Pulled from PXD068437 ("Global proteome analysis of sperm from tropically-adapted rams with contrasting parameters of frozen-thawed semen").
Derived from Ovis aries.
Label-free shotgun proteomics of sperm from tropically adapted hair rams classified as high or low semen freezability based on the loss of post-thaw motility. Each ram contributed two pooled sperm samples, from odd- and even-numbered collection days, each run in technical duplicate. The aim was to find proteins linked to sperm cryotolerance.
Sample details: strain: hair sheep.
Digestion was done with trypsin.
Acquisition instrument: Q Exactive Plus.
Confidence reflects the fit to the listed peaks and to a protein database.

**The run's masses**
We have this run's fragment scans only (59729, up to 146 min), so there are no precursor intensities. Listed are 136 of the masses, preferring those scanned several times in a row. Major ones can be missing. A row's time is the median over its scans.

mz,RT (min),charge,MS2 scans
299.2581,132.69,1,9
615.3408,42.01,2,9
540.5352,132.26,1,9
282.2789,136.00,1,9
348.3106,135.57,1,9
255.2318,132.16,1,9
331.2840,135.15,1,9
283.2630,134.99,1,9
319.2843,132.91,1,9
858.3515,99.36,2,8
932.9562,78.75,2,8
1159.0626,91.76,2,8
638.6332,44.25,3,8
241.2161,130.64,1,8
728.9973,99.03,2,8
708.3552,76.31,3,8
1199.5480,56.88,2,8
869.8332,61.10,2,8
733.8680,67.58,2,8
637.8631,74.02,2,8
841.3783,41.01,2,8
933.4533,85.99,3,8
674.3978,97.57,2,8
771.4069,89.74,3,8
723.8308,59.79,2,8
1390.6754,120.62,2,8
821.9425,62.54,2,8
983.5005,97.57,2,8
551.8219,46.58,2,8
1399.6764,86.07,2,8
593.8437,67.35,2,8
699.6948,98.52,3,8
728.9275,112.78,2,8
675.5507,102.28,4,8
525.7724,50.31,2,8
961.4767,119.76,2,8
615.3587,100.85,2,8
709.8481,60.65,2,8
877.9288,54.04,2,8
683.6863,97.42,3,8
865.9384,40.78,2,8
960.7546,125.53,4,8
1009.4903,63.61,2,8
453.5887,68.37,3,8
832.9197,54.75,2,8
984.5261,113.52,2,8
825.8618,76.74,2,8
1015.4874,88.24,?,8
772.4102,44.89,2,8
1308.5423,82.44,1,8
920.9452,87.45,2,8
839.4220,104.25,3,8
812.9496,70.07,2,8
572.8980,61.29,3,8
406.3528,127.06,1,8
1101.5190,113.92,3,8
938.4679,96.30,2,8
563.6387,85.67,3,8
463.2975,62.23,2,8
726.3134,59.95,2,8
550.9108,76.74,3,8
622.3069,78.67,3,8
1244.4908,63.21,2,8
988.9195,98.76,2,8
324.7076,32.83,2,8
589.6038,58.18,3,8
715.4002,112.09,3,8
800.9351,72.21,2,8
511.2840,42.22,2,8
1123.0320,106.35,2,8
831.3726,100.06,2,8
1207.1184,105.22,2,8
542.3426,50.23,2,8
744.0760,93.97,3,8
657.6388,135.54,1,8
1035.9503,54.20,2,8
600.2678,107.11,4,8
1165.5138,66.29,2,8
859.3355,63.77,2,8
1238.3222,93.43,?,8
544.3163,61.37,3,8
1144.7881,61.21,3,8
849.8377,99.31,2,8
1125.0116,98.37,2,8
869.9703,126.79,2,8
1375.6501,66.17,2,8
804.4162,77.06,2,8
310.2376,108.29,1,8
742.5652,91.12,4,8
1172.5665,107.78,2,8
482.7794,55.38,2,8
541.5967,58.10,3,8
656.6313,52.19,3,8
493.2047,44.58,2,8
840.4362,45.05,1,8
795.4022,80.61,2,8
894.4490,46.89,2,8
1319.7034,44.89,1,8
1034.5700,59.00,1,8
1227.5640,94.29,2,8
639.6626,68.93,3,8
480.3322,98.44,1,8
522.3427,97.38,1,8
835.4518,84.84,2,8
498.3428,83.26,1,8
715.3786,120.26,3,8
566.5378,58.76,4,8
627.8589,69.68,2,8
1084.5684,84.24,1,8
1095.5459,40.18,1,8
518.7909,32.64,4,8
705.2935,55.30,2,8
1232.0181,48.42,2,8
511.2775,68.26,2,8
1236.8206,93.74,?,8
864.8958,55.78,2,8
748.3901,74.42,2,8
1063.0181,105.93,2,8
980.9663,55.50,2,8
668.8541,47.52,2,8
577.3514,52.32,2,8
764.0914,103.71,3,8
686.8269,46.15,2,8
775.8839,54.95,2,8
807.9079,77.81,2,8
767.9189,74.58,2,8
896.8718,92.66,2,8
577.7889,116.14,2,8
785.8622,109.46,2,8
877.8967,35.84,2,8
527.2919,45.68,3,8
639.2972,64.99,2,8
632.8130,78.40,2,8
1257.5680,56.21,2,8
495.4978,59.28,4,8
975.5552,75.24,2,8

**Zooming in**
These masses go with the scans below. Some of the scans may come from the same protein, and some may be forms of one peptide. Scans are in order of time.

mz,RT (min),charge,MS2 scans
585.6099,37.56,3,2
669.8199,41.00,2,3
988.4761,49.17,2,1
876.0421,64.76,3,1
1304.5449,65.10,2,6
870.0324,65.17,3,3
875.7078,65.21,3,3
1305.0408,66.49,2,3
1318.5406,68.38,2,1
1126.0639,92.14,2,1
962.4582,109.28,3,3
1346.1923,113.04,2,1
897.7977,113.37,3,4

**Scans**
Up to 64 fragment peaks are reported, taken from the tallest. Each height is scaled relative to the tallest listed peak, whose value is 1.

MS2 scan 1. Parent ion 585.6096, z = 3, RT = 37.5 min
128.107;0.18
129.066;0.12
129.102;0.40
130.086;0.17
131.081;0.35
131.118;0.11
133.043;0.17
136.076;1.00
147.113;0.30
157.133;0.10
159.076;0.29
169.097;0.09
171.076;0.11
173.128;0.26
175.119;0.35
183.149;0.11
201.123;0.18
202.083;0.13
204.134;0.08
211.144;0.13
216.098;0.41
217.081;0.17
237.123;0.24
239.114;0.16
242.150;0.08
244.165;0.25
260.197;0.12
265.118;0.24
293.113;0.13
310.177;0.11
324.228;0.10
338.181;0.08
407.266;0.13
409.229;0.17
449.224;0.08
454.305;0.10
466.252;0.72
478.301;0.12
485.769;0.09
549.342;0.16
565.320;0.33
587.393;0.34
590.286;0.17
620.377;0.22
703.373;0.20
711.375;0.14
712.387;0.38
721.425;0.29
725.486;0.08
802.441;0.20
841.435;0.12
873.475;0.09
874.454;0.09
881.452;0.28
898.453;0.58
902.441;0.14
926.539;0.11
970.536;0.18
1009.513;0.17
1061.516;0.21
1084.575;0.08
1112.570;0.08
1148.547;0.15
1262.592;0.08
First choice: VTYENSYGEFVGPHR - very strong, 99%
Peak assignments: Y immonium at 136.076; a2 at 173.128; y1 at 175.119; b2 at 201.123; y3 at 409.229; y4-17 at 449.224; y4 at 466.252; y5 at 565.320; y6 at 712.387; y7 at 841.435; y8 at 898.453; y9 at 1061.516; y10 at 1148.547; y11 at 1262.592

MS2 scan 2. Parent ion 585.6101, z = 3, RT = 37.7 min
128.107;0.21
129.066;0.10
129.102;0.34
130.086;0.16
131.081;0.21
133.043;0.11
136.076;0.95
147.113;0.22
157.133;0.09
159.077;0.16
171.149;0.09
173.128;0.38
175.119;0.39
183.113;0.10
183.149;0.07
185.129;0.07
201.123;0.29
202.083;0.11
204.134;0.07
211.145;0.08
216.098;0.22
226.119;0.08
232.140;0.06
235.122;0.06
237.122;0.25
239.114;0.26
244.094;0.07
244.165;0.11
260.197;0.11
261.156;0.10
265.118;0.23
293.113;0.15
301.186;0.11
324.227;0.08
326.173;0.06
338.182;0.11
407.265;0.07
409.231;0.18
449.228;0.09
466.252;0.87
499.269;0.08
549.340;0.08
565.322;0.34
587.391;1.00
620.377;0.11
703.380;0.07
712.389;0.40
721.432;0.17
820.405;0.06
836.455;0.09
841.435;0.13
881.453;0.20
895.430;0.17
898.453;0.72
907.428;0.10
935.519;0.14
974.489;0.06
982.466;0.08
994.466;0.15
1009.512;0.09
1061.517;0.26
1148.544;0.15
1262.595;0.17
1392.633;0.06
Same precursor as scan 1 and at about the same time. The peaks in common include that scan's y4, y5, y6, y7, y8, y9, y10 and y11.
First choice: VTYENSYGEFVGPHR - very strong, 99%
Peak assignments: Y immonium at 136.076; a2 at 173.128; y1 at 175.119; b2-18 at 183.113; b2 at 201.123; int(NS) at 202.083; int(EN-28) at 216.098; int(TY-28) at 237.122; int(EN) at 244.094; int(TY) at 265.118; int(YE) at 293.113; y3 at 409.231; y4-17 at 449.228; y4 at 466.252; y5 at 565.322; y6 at 712.389; y7 at 841.435; y8 at 898.453; y9 at 1061.517; y10 at 1148.544; y11 at 1262.595

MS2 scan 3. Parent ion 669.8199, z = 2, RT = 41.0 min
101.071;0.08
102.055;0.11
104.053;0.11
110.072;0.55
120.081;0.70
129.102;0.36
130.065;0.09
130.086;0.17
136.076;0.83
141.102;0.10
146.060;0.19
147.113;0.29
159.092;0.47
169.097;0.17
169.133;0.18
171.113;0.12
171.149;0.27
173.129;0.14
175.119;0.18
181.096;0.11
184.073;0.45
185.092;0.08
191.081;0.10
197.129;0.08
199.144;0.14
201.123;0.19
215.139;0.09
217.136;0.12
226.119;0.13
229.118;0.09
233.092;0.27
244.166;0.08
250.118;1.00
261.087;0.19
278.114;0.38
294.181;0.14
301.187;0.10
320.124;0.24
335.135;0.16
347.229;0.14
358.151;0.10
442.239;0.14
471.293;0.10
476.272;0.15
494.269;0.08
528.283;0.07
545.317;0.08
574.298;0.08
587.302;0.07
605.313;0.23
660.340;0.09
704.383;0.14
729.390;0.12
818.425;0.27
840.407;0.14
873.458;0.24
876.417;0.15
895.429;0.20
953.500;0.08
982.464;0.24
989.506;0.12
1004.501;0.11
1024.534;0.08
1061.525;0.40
First choice: NYGWNVEETVK - very strong, 99%
Peak assignments: E immonium at 102.055; y1-18 at 129.102; y1-17 at 130.086; Y immonium at 136.076; y1 at 147.113; W immonium at 159.092; a2 at 250.118; b2-17 at 261.087; b2 at 278.114; b3 at 335.135; y3 at 347.229; int(GWN) at 358.151; y4 at 476.272; y5-18 at 587.302; y5 at 605.313; y6 at 704.383; y7 at 818.425; y8 at 1004.501; y9 at 1061.525

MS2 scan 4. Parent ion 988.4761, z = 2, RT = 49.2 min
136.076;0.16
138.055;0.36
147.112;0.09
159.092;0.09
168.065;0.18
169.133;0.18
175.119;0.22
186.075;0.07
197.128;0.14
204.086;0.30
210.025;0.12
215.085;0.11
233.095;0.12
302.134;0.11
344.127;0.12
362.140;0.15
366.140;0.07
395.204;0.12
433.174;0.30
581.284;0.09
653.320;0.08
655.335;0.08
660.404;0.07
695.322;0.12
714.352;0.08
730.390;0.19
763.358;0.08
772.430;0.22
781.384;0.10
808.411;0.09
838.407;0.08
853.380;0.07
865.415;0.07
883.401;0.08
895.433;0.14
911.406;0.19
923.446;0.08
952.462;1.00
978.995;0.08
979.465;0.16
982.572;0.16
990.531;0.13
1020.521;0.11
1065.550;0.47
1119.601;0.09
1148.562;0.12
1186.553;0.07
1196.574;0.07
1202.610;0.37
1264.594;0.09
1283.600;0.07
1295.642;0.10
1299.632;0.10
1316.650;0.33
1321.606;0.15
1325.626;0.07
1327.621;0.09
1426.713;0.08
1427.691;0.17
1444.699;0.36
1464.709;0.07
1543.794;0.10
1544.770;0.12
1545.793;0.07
First choice: MTEAVQNHIGSLNWGYR - very strong, 99%
Peak assignments: Y immonium at 136.076; W immonium at 159.092; y1 at 175.119; b2-18 at 215.085; b2 at 233.095; int(TEA) at 302.134; b3-18 at 344.127; b3 at 362.140; y3 at 395.204; b4 at 433.174; y4 at 581.284; y5 at 695.322; y12-17^2 at 714.352; y6 at 808.411; y7 at 895.433; b8 at 911.406; y8 at 952.462; parent-18^2 at 979.465; y9 at 1065.550; y10 at 1202.610; b12-17 at 1264.594; y11-17 at 1299.632; y11 at 1316.650; y12-18 at 1426.713; y12-17 at 1427.691; y12 at 1444.699; y13 at 1543.794

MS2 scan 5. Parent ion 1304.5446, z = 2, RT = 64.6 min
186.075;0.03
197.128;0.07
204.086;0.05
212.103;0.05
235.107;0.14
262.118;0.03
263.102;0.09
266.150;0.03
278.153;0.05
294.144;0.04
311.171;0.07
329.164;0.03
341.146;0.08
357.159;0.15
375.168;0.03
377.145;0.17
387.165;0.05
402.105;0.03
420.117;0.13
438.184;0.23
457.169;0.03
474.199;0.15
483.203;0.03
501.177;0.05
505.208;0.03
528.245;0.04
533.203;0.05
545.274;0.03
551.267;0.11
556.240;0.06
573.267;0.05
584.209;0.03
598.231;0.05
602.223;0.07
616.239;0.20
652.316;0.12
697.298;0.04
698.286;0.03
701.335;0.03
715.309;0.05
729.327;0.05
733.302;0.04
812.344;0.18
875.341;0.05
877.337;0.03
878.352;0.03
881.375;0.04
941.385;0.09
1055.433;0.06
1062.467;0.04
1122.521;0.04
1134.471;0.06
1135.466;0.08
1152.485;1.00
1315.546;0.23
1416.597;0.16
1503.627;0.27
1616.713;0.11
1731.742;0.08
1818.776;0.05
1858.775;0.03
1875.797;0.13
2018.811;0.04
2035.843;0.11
First choice: DFNPVC[Carbamidomethyl]GSDLSTYPNEC[Carbamidomethyl]TLC[Carbamidomethyl]MK - very strong, 99%
Peak assignments: int(PV) at 197.128; int(NP) at 212.103; a2 at 235.107; int(FN) at 262.118; b2 at 263.102; y2 at 278.153; int(NPV) at 311.171; int(PNE) at 341.146; int(PVC[Carbamidomethyl]) at 357.159; int(YPN) at 375.168; b3 at 377.145; int(C[Carbamidomethyl]GSD) at 420.117; y3 at 438.184; b4-17 at 457.169; b4 at 474.199; int(PNEC[Carbamidomethyl]) at 501.177; a5 at 545.274; y4 at 551.267; b5-17 at 556.240; b5 at 573.267; int(PNEC[Carbamidomethyl]T) at 602.223; int(PVC[Carbamidomethyl]GSD) at 616.239; y5 at 652.316; int(PNEC[Carbamidomethyl]TL) at 715.309; b6 at 733.302; y6 at 812.344; y7 at 941.385; y8 at 1055.433; y9-18 at 1134.471; y9-17 at 1135.466; y9 at 1152.485; y10 at 1315.546; y11 at 1416.597; y12 at 1503.627; y13 at 1616.713; y14 at 1731.742; y15 at 1818.776; y16-17 at 1858.775; y16 at 1875.797; y17-17 at 2018.811; y17 at 2035.843

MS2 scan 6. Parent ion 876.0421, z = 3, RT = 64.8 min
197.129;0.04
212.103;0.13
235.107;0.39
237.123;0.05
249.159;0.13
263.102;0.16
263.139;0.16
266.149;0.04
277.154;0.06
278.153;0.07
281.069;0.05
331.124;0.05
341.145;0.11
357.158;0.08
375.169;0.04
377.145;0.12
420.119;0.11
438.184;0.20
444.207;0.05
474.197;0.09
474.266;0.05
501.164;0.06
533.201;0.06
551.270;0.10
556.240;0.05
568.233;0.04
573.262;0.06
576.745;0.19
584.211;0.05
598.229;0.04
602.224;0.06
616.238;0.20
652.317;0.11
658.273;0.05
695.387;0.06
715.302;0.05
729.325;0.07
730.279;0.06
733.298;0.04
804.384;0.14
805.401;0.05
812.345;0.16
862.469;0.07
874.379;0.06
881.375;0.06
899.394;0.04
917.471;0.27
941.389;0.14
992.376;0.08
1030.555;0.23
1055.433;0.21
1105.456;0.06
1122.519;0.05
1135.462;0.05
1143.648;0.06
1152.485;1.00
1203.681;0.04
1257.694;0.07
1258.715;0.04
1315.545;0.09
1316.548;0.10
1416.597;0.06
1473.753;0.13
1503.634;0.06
First choice: DFNP[Oxidation]VC[Carbamidomethyl]GSDLSTYPNEC[Carbamidomethyl]TLC[Carbamidomethyl]MK picked at isotope +2 - moderate, 70%
Peak assignments: int(PN) at 212.103; a2 at 235.107; b2 at 263.102; y2 at 278.153; int(PNE) at 341.145; int(FNP[Oxidation]) at 375.169; b3 at 377.145; int(C[Carbamidomethyl]GSD) at 420.119; y3 at 438.184; y4 at 551.270; y9-17^2 at 568.233; y9^2 at 576.745; int(PNEC[Carbamidomethyl]T) at 602.224; y5 at 652.317; y10^2 at 658.273; y6 at 812.345; y7 at 941.389; y8 at 1055.433; y9-17 at 1135.462; y9 at 1152.485; y10 at 1315.545; y10+i at 1316.548; y11 at 1416.597; y12 at 1503.634

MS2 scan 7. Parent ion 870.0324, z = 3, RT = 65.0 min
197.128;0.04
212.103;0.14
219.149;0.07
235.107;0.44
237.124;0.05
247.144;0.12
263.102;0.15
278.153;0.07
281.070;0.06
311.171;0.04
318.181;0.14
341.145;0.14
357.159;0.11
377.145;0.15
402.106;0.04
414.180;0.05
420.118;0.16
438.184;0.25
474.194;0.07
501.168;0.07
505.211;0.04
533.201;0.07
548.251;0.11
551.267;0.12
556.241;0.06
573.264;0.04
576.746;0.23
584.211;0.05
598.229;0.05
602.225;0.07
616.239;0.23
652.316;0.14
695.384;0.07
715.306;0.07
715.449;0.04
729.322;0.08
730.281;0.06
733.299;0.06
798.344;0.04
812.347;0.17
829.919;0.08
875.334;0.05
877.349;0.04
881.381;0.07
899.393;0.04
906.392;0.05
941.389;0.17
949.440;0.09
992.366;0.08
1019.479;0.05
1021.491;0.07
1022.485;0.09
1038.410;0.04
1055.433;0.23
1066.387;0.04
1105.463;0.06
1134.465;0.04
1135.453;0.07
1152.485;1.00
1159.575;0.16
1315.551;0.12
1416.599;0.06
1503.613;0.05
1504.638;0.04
Same neutral mass as scan 5, in a different charge state and at about the same time. Shared peaks include that scan's y4, y5, y6, y7, y8, y9, y10 and y11.
First choice: DFNPVC[Carbamidomethyl]GSDLSTYPNEC[Carbamidomethyl]TLC[Carbamidomethyl]MK - very strong, 99%
Peak assignments: int(PV) at 197.128; int(NP) at 212.103; a2 at 235.107; b2 at 263.102; y2 at 278.153; int(NPV) at 311.171; int(PNE) at 341.145; int(PVC[Carbamidomethyl]) at 357.159; b3 at 377.145; int(PVC[Carbamidomethyl]G) at 414.180; int(C[Carbamidomethyl]GSD) at 420.118; y3 at 438.184; b4 at 474.194; y4 at 551.267; b5-17 at 556.241; b5 at 573.264; y9^2 at 576.746; int(PNEC[Carbamidomethyl]T) at 602.225; int(PVC[Carbamidomethyl]GSD) at 616.239; y5 at 652.316; int(PNEC[Carbamidomethyl]TL) at 715.306; b6 at 733.299; y6 at 812.347; b8 at 877.349; y7 at 941.389; y8-17 at 1038.410; y8 at 1055.433; b10 at 1105.463; y9-18 at 1134.465; y9-17 at 1135.453; y9 at 1152.485; y10 at 1315.551; y11 at 1416.599

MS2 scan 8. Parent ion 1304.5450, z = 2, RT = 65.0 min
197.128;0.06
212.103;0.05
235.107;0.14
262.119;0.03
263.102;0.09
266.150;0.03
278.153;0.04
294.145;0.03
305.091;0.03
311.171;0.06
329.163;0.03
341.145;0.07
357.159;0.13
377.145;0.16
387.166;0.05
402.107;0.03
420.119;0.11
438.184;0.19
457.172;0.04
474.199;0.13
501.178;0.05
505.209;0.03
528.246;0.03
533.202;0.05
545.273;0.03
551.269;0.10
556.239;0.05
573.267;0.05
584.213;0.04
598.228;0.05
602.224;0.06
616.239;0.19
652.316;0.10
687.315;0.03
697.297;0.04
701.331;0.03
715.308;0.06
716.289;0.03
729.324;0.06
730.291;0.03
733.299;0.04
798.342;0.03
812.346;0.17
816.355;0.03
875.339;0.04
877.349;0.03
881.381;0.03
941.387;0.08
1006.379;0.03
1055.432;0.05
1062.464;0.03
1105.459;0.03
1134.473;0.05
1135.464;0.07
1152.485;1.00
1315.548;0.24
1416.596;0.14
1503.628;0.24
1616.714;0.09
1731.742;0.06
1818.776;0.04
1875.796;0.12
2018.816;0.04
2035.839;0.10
Same neutral mass as scan 7, at another charge and at about the same time. Recurring here: scan 7's y4, y5, y6, y7, y8, y9, y10 and y11.
First choice: DFNPVC[Carbamidomethyl]GSDLSTYPNEC[Carbamidomethyl]TLC[Carbamidomethyl]MK - very strong, 99%
Peak assignments: int(PV) at 197.128; int(NP) at 212.103; a2 at 235.107; int(FN) at 262.119; b2 at 263.102; y2 at 278.153; int(C[Carbamidomethyl]GS) at 305.091; int(NPV) at 311.171; int(PNE) at 341.145; int(PVC[Carbamidomethyl]) at 357.159; b3 at 377.145; int(C[Carbamidomethyl]GSD) at 420.119; y3 at 438.184; b4-17 at 457.172; b4 at 474.199; int(PNEC[Carbamidomethyl]) at 501.178; a5 at 545.273; y4 at 551.269; b5-17 at 556.239; b5 at 573.267; int(PNEC[Carbamidomethyl]T) at 602.224; int(PVC[Carbamidomethyl]GSD) at 616.239; y5 at 652.316; int(PNEC[Carbamidomethyl]TL) at 715.308; b6 at 733.299; y6 at 812.346; b8 at 877.349; y7 at 941.387; y8 at 1055.432; b10 at 1105.459; y9-18 at 1134.473; y9-17 at 1135.464; y9 at 1152.485; y10 at 1315.548; y11 at 1416.596; y12 at 1503.628; y13 at 1616.714; y14 at 1731.742; y15 at 1818.776; y16 at 1875.796; y17 at 2035.839

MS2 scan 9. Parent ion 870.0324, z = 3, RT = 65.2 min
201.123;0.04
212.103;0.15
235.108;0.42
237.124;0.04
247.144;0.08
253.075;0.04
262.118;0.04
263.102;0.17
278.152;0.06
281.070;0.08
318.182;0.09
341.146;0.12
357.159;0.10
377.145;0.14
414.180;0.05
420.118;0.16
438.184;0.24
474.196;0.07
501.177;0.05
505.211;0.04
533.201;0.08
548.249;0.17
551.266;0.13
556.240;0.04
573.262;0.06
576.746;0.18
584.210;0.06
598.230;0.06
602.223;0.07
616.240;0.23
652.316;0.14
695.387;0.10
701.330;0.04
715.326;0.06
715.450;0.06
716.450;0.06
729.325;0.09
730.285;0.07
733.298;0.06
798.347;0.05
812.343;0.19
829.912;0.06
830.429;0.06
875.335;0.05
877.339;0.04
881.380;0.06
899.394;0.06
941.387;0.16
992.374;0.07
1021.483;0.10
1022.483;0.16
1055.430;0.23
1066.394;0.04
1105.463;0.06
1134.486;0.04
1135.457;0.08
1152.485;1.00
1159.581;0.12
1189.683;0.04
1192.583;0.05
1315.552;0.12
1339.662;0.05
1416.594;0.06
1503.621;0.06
Same precursor as scan 7 and at about the same time. Shared peaks include that scan's y5, y6, y7, y8, y9, y9^2, y10 and y11.
First choice: DFNPVC[Carbamidomethyl]GSDLSTYPNEC[Carbamidomethyl]TLC[Carbamidomethyl]MK - very strong, 99%
Peak assignments: int(LS) at 201.123; int(NP) at 212.103; a2 at 235.108; int(FN) at 262.118; b2 at 263.102; y2 at 278.152; int(PNE) at 341.146; int(PVC[Carbamidomethyl]) at 357.159; b3 at 377.145; int(PVC[Carbamidomethyl]G) at 414.180; int(C[Carbamidomethyl]GSD) at 420.118; y3 at 438.184; b4 at 474.196; int(PNEC[Carbamidomethyl]) at 501.177; y4 at 551.266; b5-17 at 556.240; b5 at 573.262; y9^2 at 576.746; int(PNEC[Carbamidomethyl]T) at 602.223; int(PVC[Carbamidomethyl]GSD) at 616.240; y5 at 652.316; b6 at 733.298; y6 at 812.343; b8 at 877.339; y7 at 941.387; b9 at 992.374; y8 at 1055.430; b10 at 1105.463; y9-18 at 1134.486; y9-17 at 1135.457; y9 at 1152.485; y10 at 1315.552; y11 at 1416.594; y12 at 1503.621

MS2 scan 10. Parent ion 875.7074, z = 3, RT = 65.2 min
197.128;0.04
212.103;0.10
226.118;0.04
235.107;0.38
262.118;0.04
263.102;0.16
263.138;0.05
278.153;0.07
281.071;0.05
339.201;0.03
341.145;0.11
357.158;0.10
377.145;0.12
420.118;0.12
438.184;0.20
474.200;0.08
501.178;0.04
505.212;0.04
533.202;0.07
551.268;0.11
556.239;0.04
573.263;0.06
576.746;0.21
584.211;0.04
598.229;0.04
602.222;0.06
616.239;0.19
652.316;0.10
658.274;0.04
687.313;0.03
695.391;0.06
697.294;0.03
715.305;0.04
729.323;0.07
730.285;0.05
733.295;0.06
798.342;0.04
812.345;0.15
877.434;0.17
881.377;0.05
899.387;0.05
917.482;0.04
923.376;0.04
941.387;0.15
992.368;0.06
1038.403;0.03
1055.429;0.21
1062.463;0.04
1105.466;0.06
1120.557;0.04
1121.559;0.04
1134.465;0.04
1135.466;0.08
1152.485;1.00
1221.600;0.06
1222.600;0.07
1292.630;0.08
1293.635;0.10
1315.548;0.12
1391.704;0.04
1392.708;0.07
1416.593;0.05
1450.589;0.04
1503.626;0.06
First choice: DFNP[Oxidation]VC[Carbamidomethyl]GSDLSTYPNEC[Carbamidomethyl]TLC[Carbamidomethyl]MK picked at isotope +1 - weak, 40%
Peak assignments: int(PN) at 212.103; a2 at 235.107; int(FN) at 262.118; b2 at 263.102; y2 at 278.153; int(PNE) at 341.145; b3 at 377.145; int(C[Carbamidomethyl]GSD) at 420.118; y3 at 438.184; int(PNEC[Carbamidomethyl]) at 501.178; y4 at 551.268; y9^2 at 576.746; int(PNEC[Carbamidomethyl]T) at 602.222; y5 at 652.316; y10^2 at 658.274; int(PNEC[Carbamidomethyl]TL) at 715.305; y6 at 812.345; y7-18 at 923.376; y7 at 941.387; y8-17 at 1038.403; y8 at 1055.429; y9-18 at 1134.465; y9-17 at 1135.466; y9 at 1152.485; y10 at 1315.548; y11 at 1416.593; y12 at 1503.626

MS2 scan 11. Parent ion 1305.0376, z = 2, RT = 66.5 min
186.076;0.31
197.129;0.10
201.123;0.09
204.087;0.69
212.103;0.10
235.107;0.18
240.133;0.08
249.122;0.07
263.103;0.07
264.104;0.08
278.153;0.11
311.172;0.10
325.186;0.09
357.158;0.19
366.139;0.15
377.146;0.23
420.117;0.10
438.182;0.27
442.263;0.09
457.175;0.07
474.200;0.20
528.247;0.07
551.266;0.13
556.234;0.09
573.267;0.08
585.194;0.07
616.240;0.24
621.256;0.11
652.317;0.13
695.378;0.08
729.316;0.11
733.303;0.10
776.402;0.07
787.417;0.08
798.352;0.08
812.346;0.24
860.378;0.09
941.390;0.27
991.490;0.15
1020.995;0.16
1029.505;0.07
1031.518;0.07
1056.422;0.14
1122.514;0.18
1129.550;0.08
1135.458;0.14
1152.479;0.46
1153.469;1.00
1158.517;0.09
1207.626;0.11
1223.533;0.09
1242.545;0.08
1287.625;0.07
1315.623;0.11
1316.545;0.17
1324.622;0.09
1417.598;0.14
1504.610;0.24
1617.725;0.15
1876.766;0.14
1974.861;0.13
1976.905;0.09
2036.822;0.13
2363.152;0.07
Compared with scan 8, this peptide measures about 0.99 Da heavier. Shared peaks include scan 8's b5, b6, y2, y3, y4, y5, y6 and y7. Moved by the same mass: scan 8's y8 to 1056.422, y9 to 1153.469, y10 to 1316.545, y11 to 1417.598, y12 to 1504.610.
First choice: DFNPVC[Carbamidomethyl]GSDLSTYPN[Deamidated]EC[Carbamidomethyl]TLC[Carbamidomethyl]MK - very strong, 98%
Peak assignments: int(PV) at 197.129; int(LS) at 201.123; int(NP) at 212.103; a2 at 235.107; b2 at 263.103; y2 at 278.153; int(NPV) at 311.172; int(PVC[Carbamidomethyl]) at 357.158; b3 at 377.146; int(C[Carbamidomethyl]GSD) at 420.117; y3 at 438.182; b4-17 at 457.175; b4 at 474.200; y4 at 551.266; b5-17 at 556.234; b5 at 573.267; int(PVC[Carbamidomethyl]GSD) at 616.240; y5 at 652.317; b6 at 733.303; y6 at 812.346; y7 at 941.390; y8 at 1056.422; y9-18 at 1135.458; y9 at 1153.469; y10 at 1316.545; y11 at 1417.598; y12 at 1504.610; y13 at 1617.725; y16 at 1876.766; y17 at 2036.822

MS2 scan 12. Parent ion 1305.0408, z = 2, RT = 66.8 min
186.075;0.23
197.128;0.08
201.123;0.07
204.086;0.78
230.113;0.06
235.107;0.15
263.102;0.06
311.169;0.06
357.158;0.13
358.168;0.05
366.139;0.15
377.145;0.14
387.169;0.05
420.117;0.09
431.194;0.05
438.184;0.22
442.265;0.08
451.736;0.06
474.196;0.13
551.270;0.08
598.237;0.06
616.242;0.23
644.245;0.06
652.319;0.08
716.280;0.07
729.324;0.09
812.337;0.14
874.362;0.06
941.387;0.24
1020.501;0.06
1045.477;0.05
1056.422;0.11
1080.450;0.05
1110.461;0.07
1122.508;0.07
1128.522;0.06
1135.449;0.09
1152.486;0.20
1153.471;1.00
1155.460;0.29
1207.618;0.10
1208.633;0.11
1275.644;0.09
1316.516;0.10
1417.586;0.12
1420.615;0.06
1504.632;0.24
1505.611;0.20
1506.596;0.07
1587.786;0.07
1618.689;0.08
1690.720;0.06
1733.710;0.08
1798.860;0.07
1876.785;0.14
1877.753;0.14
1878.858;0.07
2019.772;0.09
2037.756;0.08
Same precursor as scan 11 and at about the same time. Recurring here: scan 11's y6, y7, y8, y9, y10, y11, y12 and y16.
First choice: DFNPVC[Carbamidomethyl]GSDLSTYPN[Deamidated]EC[Carbamidomethyl]TLC[Carbamidomethyl]MK - very strong, 99%
Peak assignments: int(PV) at 197.128; int(LS) at 201.123; a2 at 235.107; b2 at 263.102; int(NPV) at 311.169; int(PVC[Carbamidomethyl]) at 357.158; b3 at 377.145; int(C[Carbamidomethyl]GSD) at 420.117; y3 at 438.184; b4 at 474.196; y4 at 551.270; int(PVC[Carbamidomethyl]GSD) at 616.242; y5 at 652.319; b6-17 at 716.280; y6 at 812.337; y7 at 941.387; y8 at 1056.422; y9-18 at 1135.449; y9 at 1153.471; y10 at 1316.516; y11 at 1417.586; y12 at 1504.632; y16 at 1876.785; y17-17 at 2019.772

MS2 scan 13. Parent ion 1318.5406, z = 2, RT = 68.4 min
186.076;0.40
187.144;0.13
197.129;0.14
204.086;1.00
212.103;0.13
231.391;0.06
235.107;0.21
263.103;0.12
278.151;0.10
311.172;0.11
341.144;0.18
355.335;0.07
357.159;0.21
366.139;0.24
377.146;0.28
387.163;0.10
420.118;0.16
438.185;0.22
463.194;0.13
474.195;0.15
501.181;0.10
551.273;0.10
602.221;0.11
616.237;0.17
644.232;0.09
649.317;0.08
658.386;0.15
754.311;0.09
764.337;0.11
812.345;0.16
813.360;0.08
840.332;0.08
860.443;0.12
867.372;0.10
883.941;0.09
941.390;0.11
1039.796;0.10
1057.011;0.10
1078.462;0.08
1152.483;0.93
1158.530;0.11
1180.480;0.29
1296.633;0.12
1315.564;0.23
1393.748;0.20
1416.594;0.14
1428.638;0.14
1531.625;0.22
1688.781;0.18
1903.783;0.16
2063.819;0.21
Relative to scan 8, the neutral mass is about 27.99 Da heavier. Shared peaks include scan 8's y2, y3, y4, y6, y7, y9, y10 and y11. Moved by the same mass: scan 8's y12 to 1531.625, y16 to 1903.783, y17 to 2063.819.
First choice: DFNPVC[Carbamidomethyl]GSDLS[Formyl]TYPNEC[Carbamidomethyl]TLC[Carbamidomethyl]MK - strong, 85%
Peak assignments: a2 at 235.107; b2 at 263.103; y2 at 278.151; int(NPV) at 311.172; int(PNE) at 341.144; int(PVC[Carbamidomethyl]) at 357.159; b3 at 377.146; int(C[Carbamidomethyl]GSD) at 420.118; y3 at 438.185; b4 at 474.195; y4 at 551.273; int(PNEC[Carbamidomethyl]T) at 602.221; int(PVC[Carbamidomethyl]GSD) at 616.237; y6 at 812.345; y7 at 941.390; y9 at 1152.483; y10 at 1315.564; y11 at 1416.594; y12 at 1531.625; y16 at 1903.783; y17 at 2063.819

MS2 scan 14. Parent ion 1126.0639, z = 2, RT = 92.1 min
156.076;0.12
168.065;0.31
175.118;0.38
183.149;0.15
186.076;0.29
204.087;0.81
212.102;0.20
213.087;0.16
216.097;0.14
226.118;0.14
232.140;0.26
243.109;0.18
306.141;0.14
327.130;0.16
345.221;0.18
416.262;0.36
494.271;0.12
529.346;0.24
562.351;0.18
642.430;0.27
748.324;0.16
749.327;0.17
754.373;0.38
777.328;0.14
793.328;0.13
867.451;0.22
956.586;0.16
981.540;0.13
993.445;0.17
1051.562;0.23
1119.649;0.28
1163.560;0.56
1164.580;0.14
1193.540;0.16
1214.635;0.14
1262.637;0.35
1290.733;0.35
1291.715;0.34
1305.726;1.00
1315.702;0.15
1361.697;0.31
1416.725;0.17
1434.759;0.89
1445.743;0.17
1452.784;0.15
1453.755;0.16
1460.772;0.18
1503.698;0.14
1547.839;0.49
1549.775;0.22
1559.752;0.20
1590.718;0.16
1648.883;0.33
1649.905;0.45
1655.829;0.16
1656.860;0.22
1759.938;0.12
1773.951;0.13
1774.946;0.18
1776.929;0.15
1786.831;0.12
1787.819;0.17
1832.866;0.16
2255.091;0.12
First choice: STNGDQTIEGEYNTVLLAIGR - very strong, 99%
Peak assignments: y1 at 175.118; y2 at 232.140; y3 at 345.221; y4 at 416.262; y5 at 529.346; y6 at 642.430; y9 at 956.586; y10 at 1119.649; y12 at 1305.726; y13-18 at 1416.725; y13 at 1434.759; y14 at 1547.839; y15 at 1648.883; y16-17 at 1759.938; y16 at 1776.929

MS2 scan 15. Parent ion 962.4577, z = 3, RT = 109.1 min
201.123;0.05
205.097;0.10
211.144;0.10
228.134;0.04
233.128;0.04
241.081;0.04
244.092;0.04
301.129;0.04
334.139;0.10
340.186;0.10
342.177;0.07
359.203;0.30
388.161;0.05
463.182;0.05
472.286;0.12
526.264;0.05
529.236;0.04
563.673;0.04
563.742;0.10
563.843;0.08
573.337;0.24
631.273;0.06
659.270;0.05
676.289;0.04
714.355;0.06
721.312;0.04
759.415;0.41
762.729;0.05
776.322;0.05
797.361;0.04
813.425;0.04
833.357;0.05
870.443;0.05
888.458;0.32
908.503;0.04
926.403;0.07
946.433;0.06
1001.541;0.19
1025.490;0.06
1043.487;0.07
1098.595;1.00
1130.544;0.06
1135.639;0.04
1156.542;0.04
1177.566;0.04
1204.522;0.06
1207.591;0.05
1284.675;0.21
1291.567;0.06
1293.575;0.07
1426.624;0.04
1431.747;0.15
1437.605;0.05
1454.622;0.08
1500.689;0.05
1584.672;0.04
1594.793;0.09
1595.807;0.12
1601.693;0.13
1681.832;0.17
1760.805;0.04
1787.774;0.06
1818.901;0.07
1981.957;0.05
First choice: FGEENVEVYHSYFWPLEWTIPSR - very strong, 99%
Peak assignments: b2 at 205.097; int(PL) at 211.144; y4-17^2 at 228.134; int(EN) at 244.092; int(YH) at 301.129; b3 at 334.139; int(PLE) at 340.186; y3-17 at 342.177; y3 at 359.203; int(YHS) at 388.161; b4 at 463.182; y4 at 472.286; int(WPLE) at 526.264; y5 at 573.337; b6-17 at 659.270; b6 at 676.289; y6 at 759.415; y7-18 at 870.443; y7 at 888.458; y8 at 1001.541; y9 at 1098.595; b10 at 1204.522; y10 at 1284.675; b11 at 1291.567; a12 at 1426.624; y11 at 1431.747; b12-17 at 1437.605; b12 at 1454.622; b13-17 at 1584.672; y12 at 1594.793; y12+i at 1595.807; b13 at 1601.693; y13 at 1681.832; b14 at 1787.774; y14 at 1818.901; y15 at 1981.957

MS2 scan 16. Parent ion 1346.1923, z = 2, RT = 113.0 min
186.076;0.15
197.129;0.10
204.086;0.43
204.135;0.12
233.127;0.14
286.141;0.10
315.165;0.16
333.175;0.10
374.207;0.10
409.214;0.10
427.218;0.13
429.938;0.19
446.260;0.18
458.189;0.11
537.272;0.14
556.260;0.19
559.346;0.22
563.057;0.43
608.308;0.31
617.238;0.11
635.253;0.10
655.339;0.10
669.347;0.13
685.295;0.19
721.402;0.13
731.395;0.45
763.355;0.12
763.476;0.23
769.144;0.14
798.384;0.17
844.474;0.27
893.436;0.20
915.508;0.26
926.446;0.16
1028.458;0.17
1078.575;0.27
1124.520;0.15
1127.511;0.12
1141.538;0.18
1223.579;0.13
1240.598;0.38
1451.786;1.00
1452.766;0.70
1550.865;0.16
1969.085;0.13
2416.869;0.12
First choice: IPVTEEEQTNVPYIYAIGDILEGK - very strong, 99%
Peak assignments: int(PV) at 197.129; y2 at 204.135; int(IGD) at 286.141; y3-18 at 315.165; y3 at 333.175; int(PYI) at 374.207; int(PVTE) at 427.218; y4 at 446.260; int(PYIY) at 537.272; int(PVTEE) at 556.260; y5 at 559.346; int(PYIYA) at 608.308; b6 at 669.347; y7 at 731.395; b7 at 798.384; y8 at 844.474; y9 at 915.508; b8 at 926.446; y10 at 1078.575; b10-17 at 1124.520; b10 at 1141.538; b11-17 at 1223.579; b11 at 1240.598; y13 at 1451.786; y14 at 1550.865

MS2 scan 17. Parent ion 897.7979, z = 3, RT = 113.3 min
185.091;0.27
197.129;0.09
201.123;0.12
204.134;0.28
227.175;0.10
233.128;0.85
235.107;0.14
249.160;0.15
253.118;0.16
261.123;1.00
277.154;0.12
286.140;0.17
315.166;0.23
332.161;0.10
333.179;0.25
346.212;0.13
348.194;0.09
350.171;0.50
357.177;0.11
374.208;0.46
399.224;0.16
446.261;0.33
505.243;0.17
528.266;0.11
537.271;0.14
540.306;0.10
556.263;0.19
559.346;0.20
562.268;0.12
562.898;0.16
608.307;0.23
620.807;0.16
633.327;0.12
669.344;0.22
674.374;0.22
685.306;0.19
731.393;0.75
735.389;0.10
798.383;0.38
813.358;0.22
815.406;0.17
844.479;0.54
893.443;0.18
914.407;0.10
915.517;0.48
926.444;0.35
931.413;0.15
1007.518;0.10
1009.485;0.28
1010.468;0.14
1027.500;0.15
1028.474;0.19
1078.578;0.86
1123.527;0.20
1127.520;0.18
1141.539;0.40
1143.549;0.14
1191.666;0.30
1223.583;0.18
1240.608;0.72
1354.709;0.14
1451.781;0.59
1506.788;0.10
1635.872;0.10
Same neutral mass as scan 16, in a different charge state and at about the same time. Shared peaks include scan 16's y3, y4, y5, y7, y8, y9, y10 and y13.
First choice: IPVTEEEQTNVPYIYAIGDILEGK - very strong, 98%
Peak assignments: int(PV) at 197.129; int(VT) at 201.123; y2 at 204.134; int(IL) at 227.175; int(PY-28) at 233.128; int(YA) at 235.107; int(YI-28) at 249.160; int(PY) at 261.123; int(YI) at 277.154; int(IGD) at 286.140; y3-18 at 315.166; y3 at 333.179; int(IYA) at 348.194; int(AIGD) at 357.177; int(PYI) at 374.208; int(IGDI) at 399.224; y4 at 446.261; int(PYIY) at 537.271; b5 at 540.306; int(PVTEE) at 556.263; y5 at 559.346; int(PYIYA) at 608.307; b6 at 669.344; y6 at 674.374; int(PVTEEE) at 685.306; y7 at 731.393; b7 at 798.383; y8 at 844.479; y9 at 915.517; b8 at 926.444; b9-18 at 1009.485; b9-17 at 1010.468; b9 at 1027.500; y10 at 1078.578; b10-18 at 1123.527; b10 at 1141.539; y11 at 1191.666; b11-17 at 1223.583; b11 at 1240.608; y13 at 1451.781

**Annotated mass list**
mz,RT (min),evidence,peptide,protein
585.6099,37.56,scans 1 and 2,VTYENSYGEFVGPHR,"Thioredoxin reductase 1, cytoplasmic (A0A836D836)"
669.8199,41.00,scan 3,NYGWNVEETVK,"Thioredoxin reductase 1, cytoplasmic (A0A836D836)"
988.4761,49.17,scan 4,MTEAVQNHIGSLNWGYR,"Thioredoxin reductase 1, cytoplasmic (A0A836D836)"
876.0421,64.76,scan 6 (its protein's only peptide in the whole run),DFNP[Oxidation]VC[Carbamidomethyl]GSDLSTYPNEC[Carbamidomethyl]TLC[Carbamidomethyl]MK picked at isotope +2 (uncertain),"Serine protease inhibitor Kazal-type 1 (A0A836A707), if the peptide is right (rests on one peptide)"
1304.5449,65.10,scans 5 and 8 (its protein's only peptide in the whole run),DFNPVC[Carbamidomethyl]GSDLSTYPNEC[Carbamidomethyl]TLC[Carbamidomethyl]MK,Serine protease inhibitor Kazal-type 1 (A0A836A707) (rests on one peptide)
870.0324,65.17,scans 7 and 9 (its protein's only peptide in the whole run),DFNPVC[Carbamidomethyl]GSDLSTYPNEC[Carbamidomethyl]TLC[Carbamidomethyl]MK,Serine protease inhibitor Kazal-type 1 (A0A836A707) (rests on one peptide)
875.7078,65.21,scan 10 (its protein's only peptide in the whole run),DFNP[Oxidation]VC[Carbamidomethyl]GSDLSTYPNEC[Carbamidomethyl]TLC[Carbamidomethyl]MK picked at isotope +1 (only a guess),"Serine protease inhibitor Kazal-type 1 (A0A836A707), if the peptide is right (rests on one peptide)"
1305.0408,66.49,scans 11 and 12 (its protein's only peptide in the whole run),DFNPVC[Carbamidomethyl]GSDLSTYPN[Deamidated]EC[Carbamidomethyl]TLC[Carbamidomethyl]MK,Serine protease inhibitor Kazal-type 1 (A0A836A707) (rests on one peptide)
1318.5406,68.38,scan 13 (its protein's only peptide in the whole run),DFNPVC[Carbamidomethyl]GSDLS[Formyl]TYPNEC[Carbamidomethyl]TLC[Carbamidomethyl]MK,Serine protease inhibitor Kazal-type 1 (A0A836A707) (rests on one peptide)
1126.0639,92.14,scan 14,STNGDQTIEGEYNTVLLAIGR,"Thioredoxin reductase 1, cytoplasmic (A0A836D836)"
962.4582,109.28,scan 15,FGEENVEVYHSYFWPLEWTIPSR,"Thioredoxin reductase 1, cytoplasmic (A0A836D836)"
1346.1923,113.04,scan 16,IPVTEEEQTNVPYIYAIGDILEGK,"Thioredoxin reductase 1, cytoplasmic (A0A836D836)"
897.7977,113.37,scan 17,IPVTEEEQTNVPYIYAIGDILEGK,"Thioredoxin reductase 1, cytoplasmic (A0A836D836)"

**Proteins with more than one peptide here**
- Scans 1, 2, 3, 4, 14, 15, 16 and 17: 6 peptides of Thioredoxin reductase 1, cytoplasmic (JEQ12_014746, A0A836D836). These scans cover residues 502-512, 518-534, 542-556, 690-710, 733-756 and 811-833 of its 914 residues.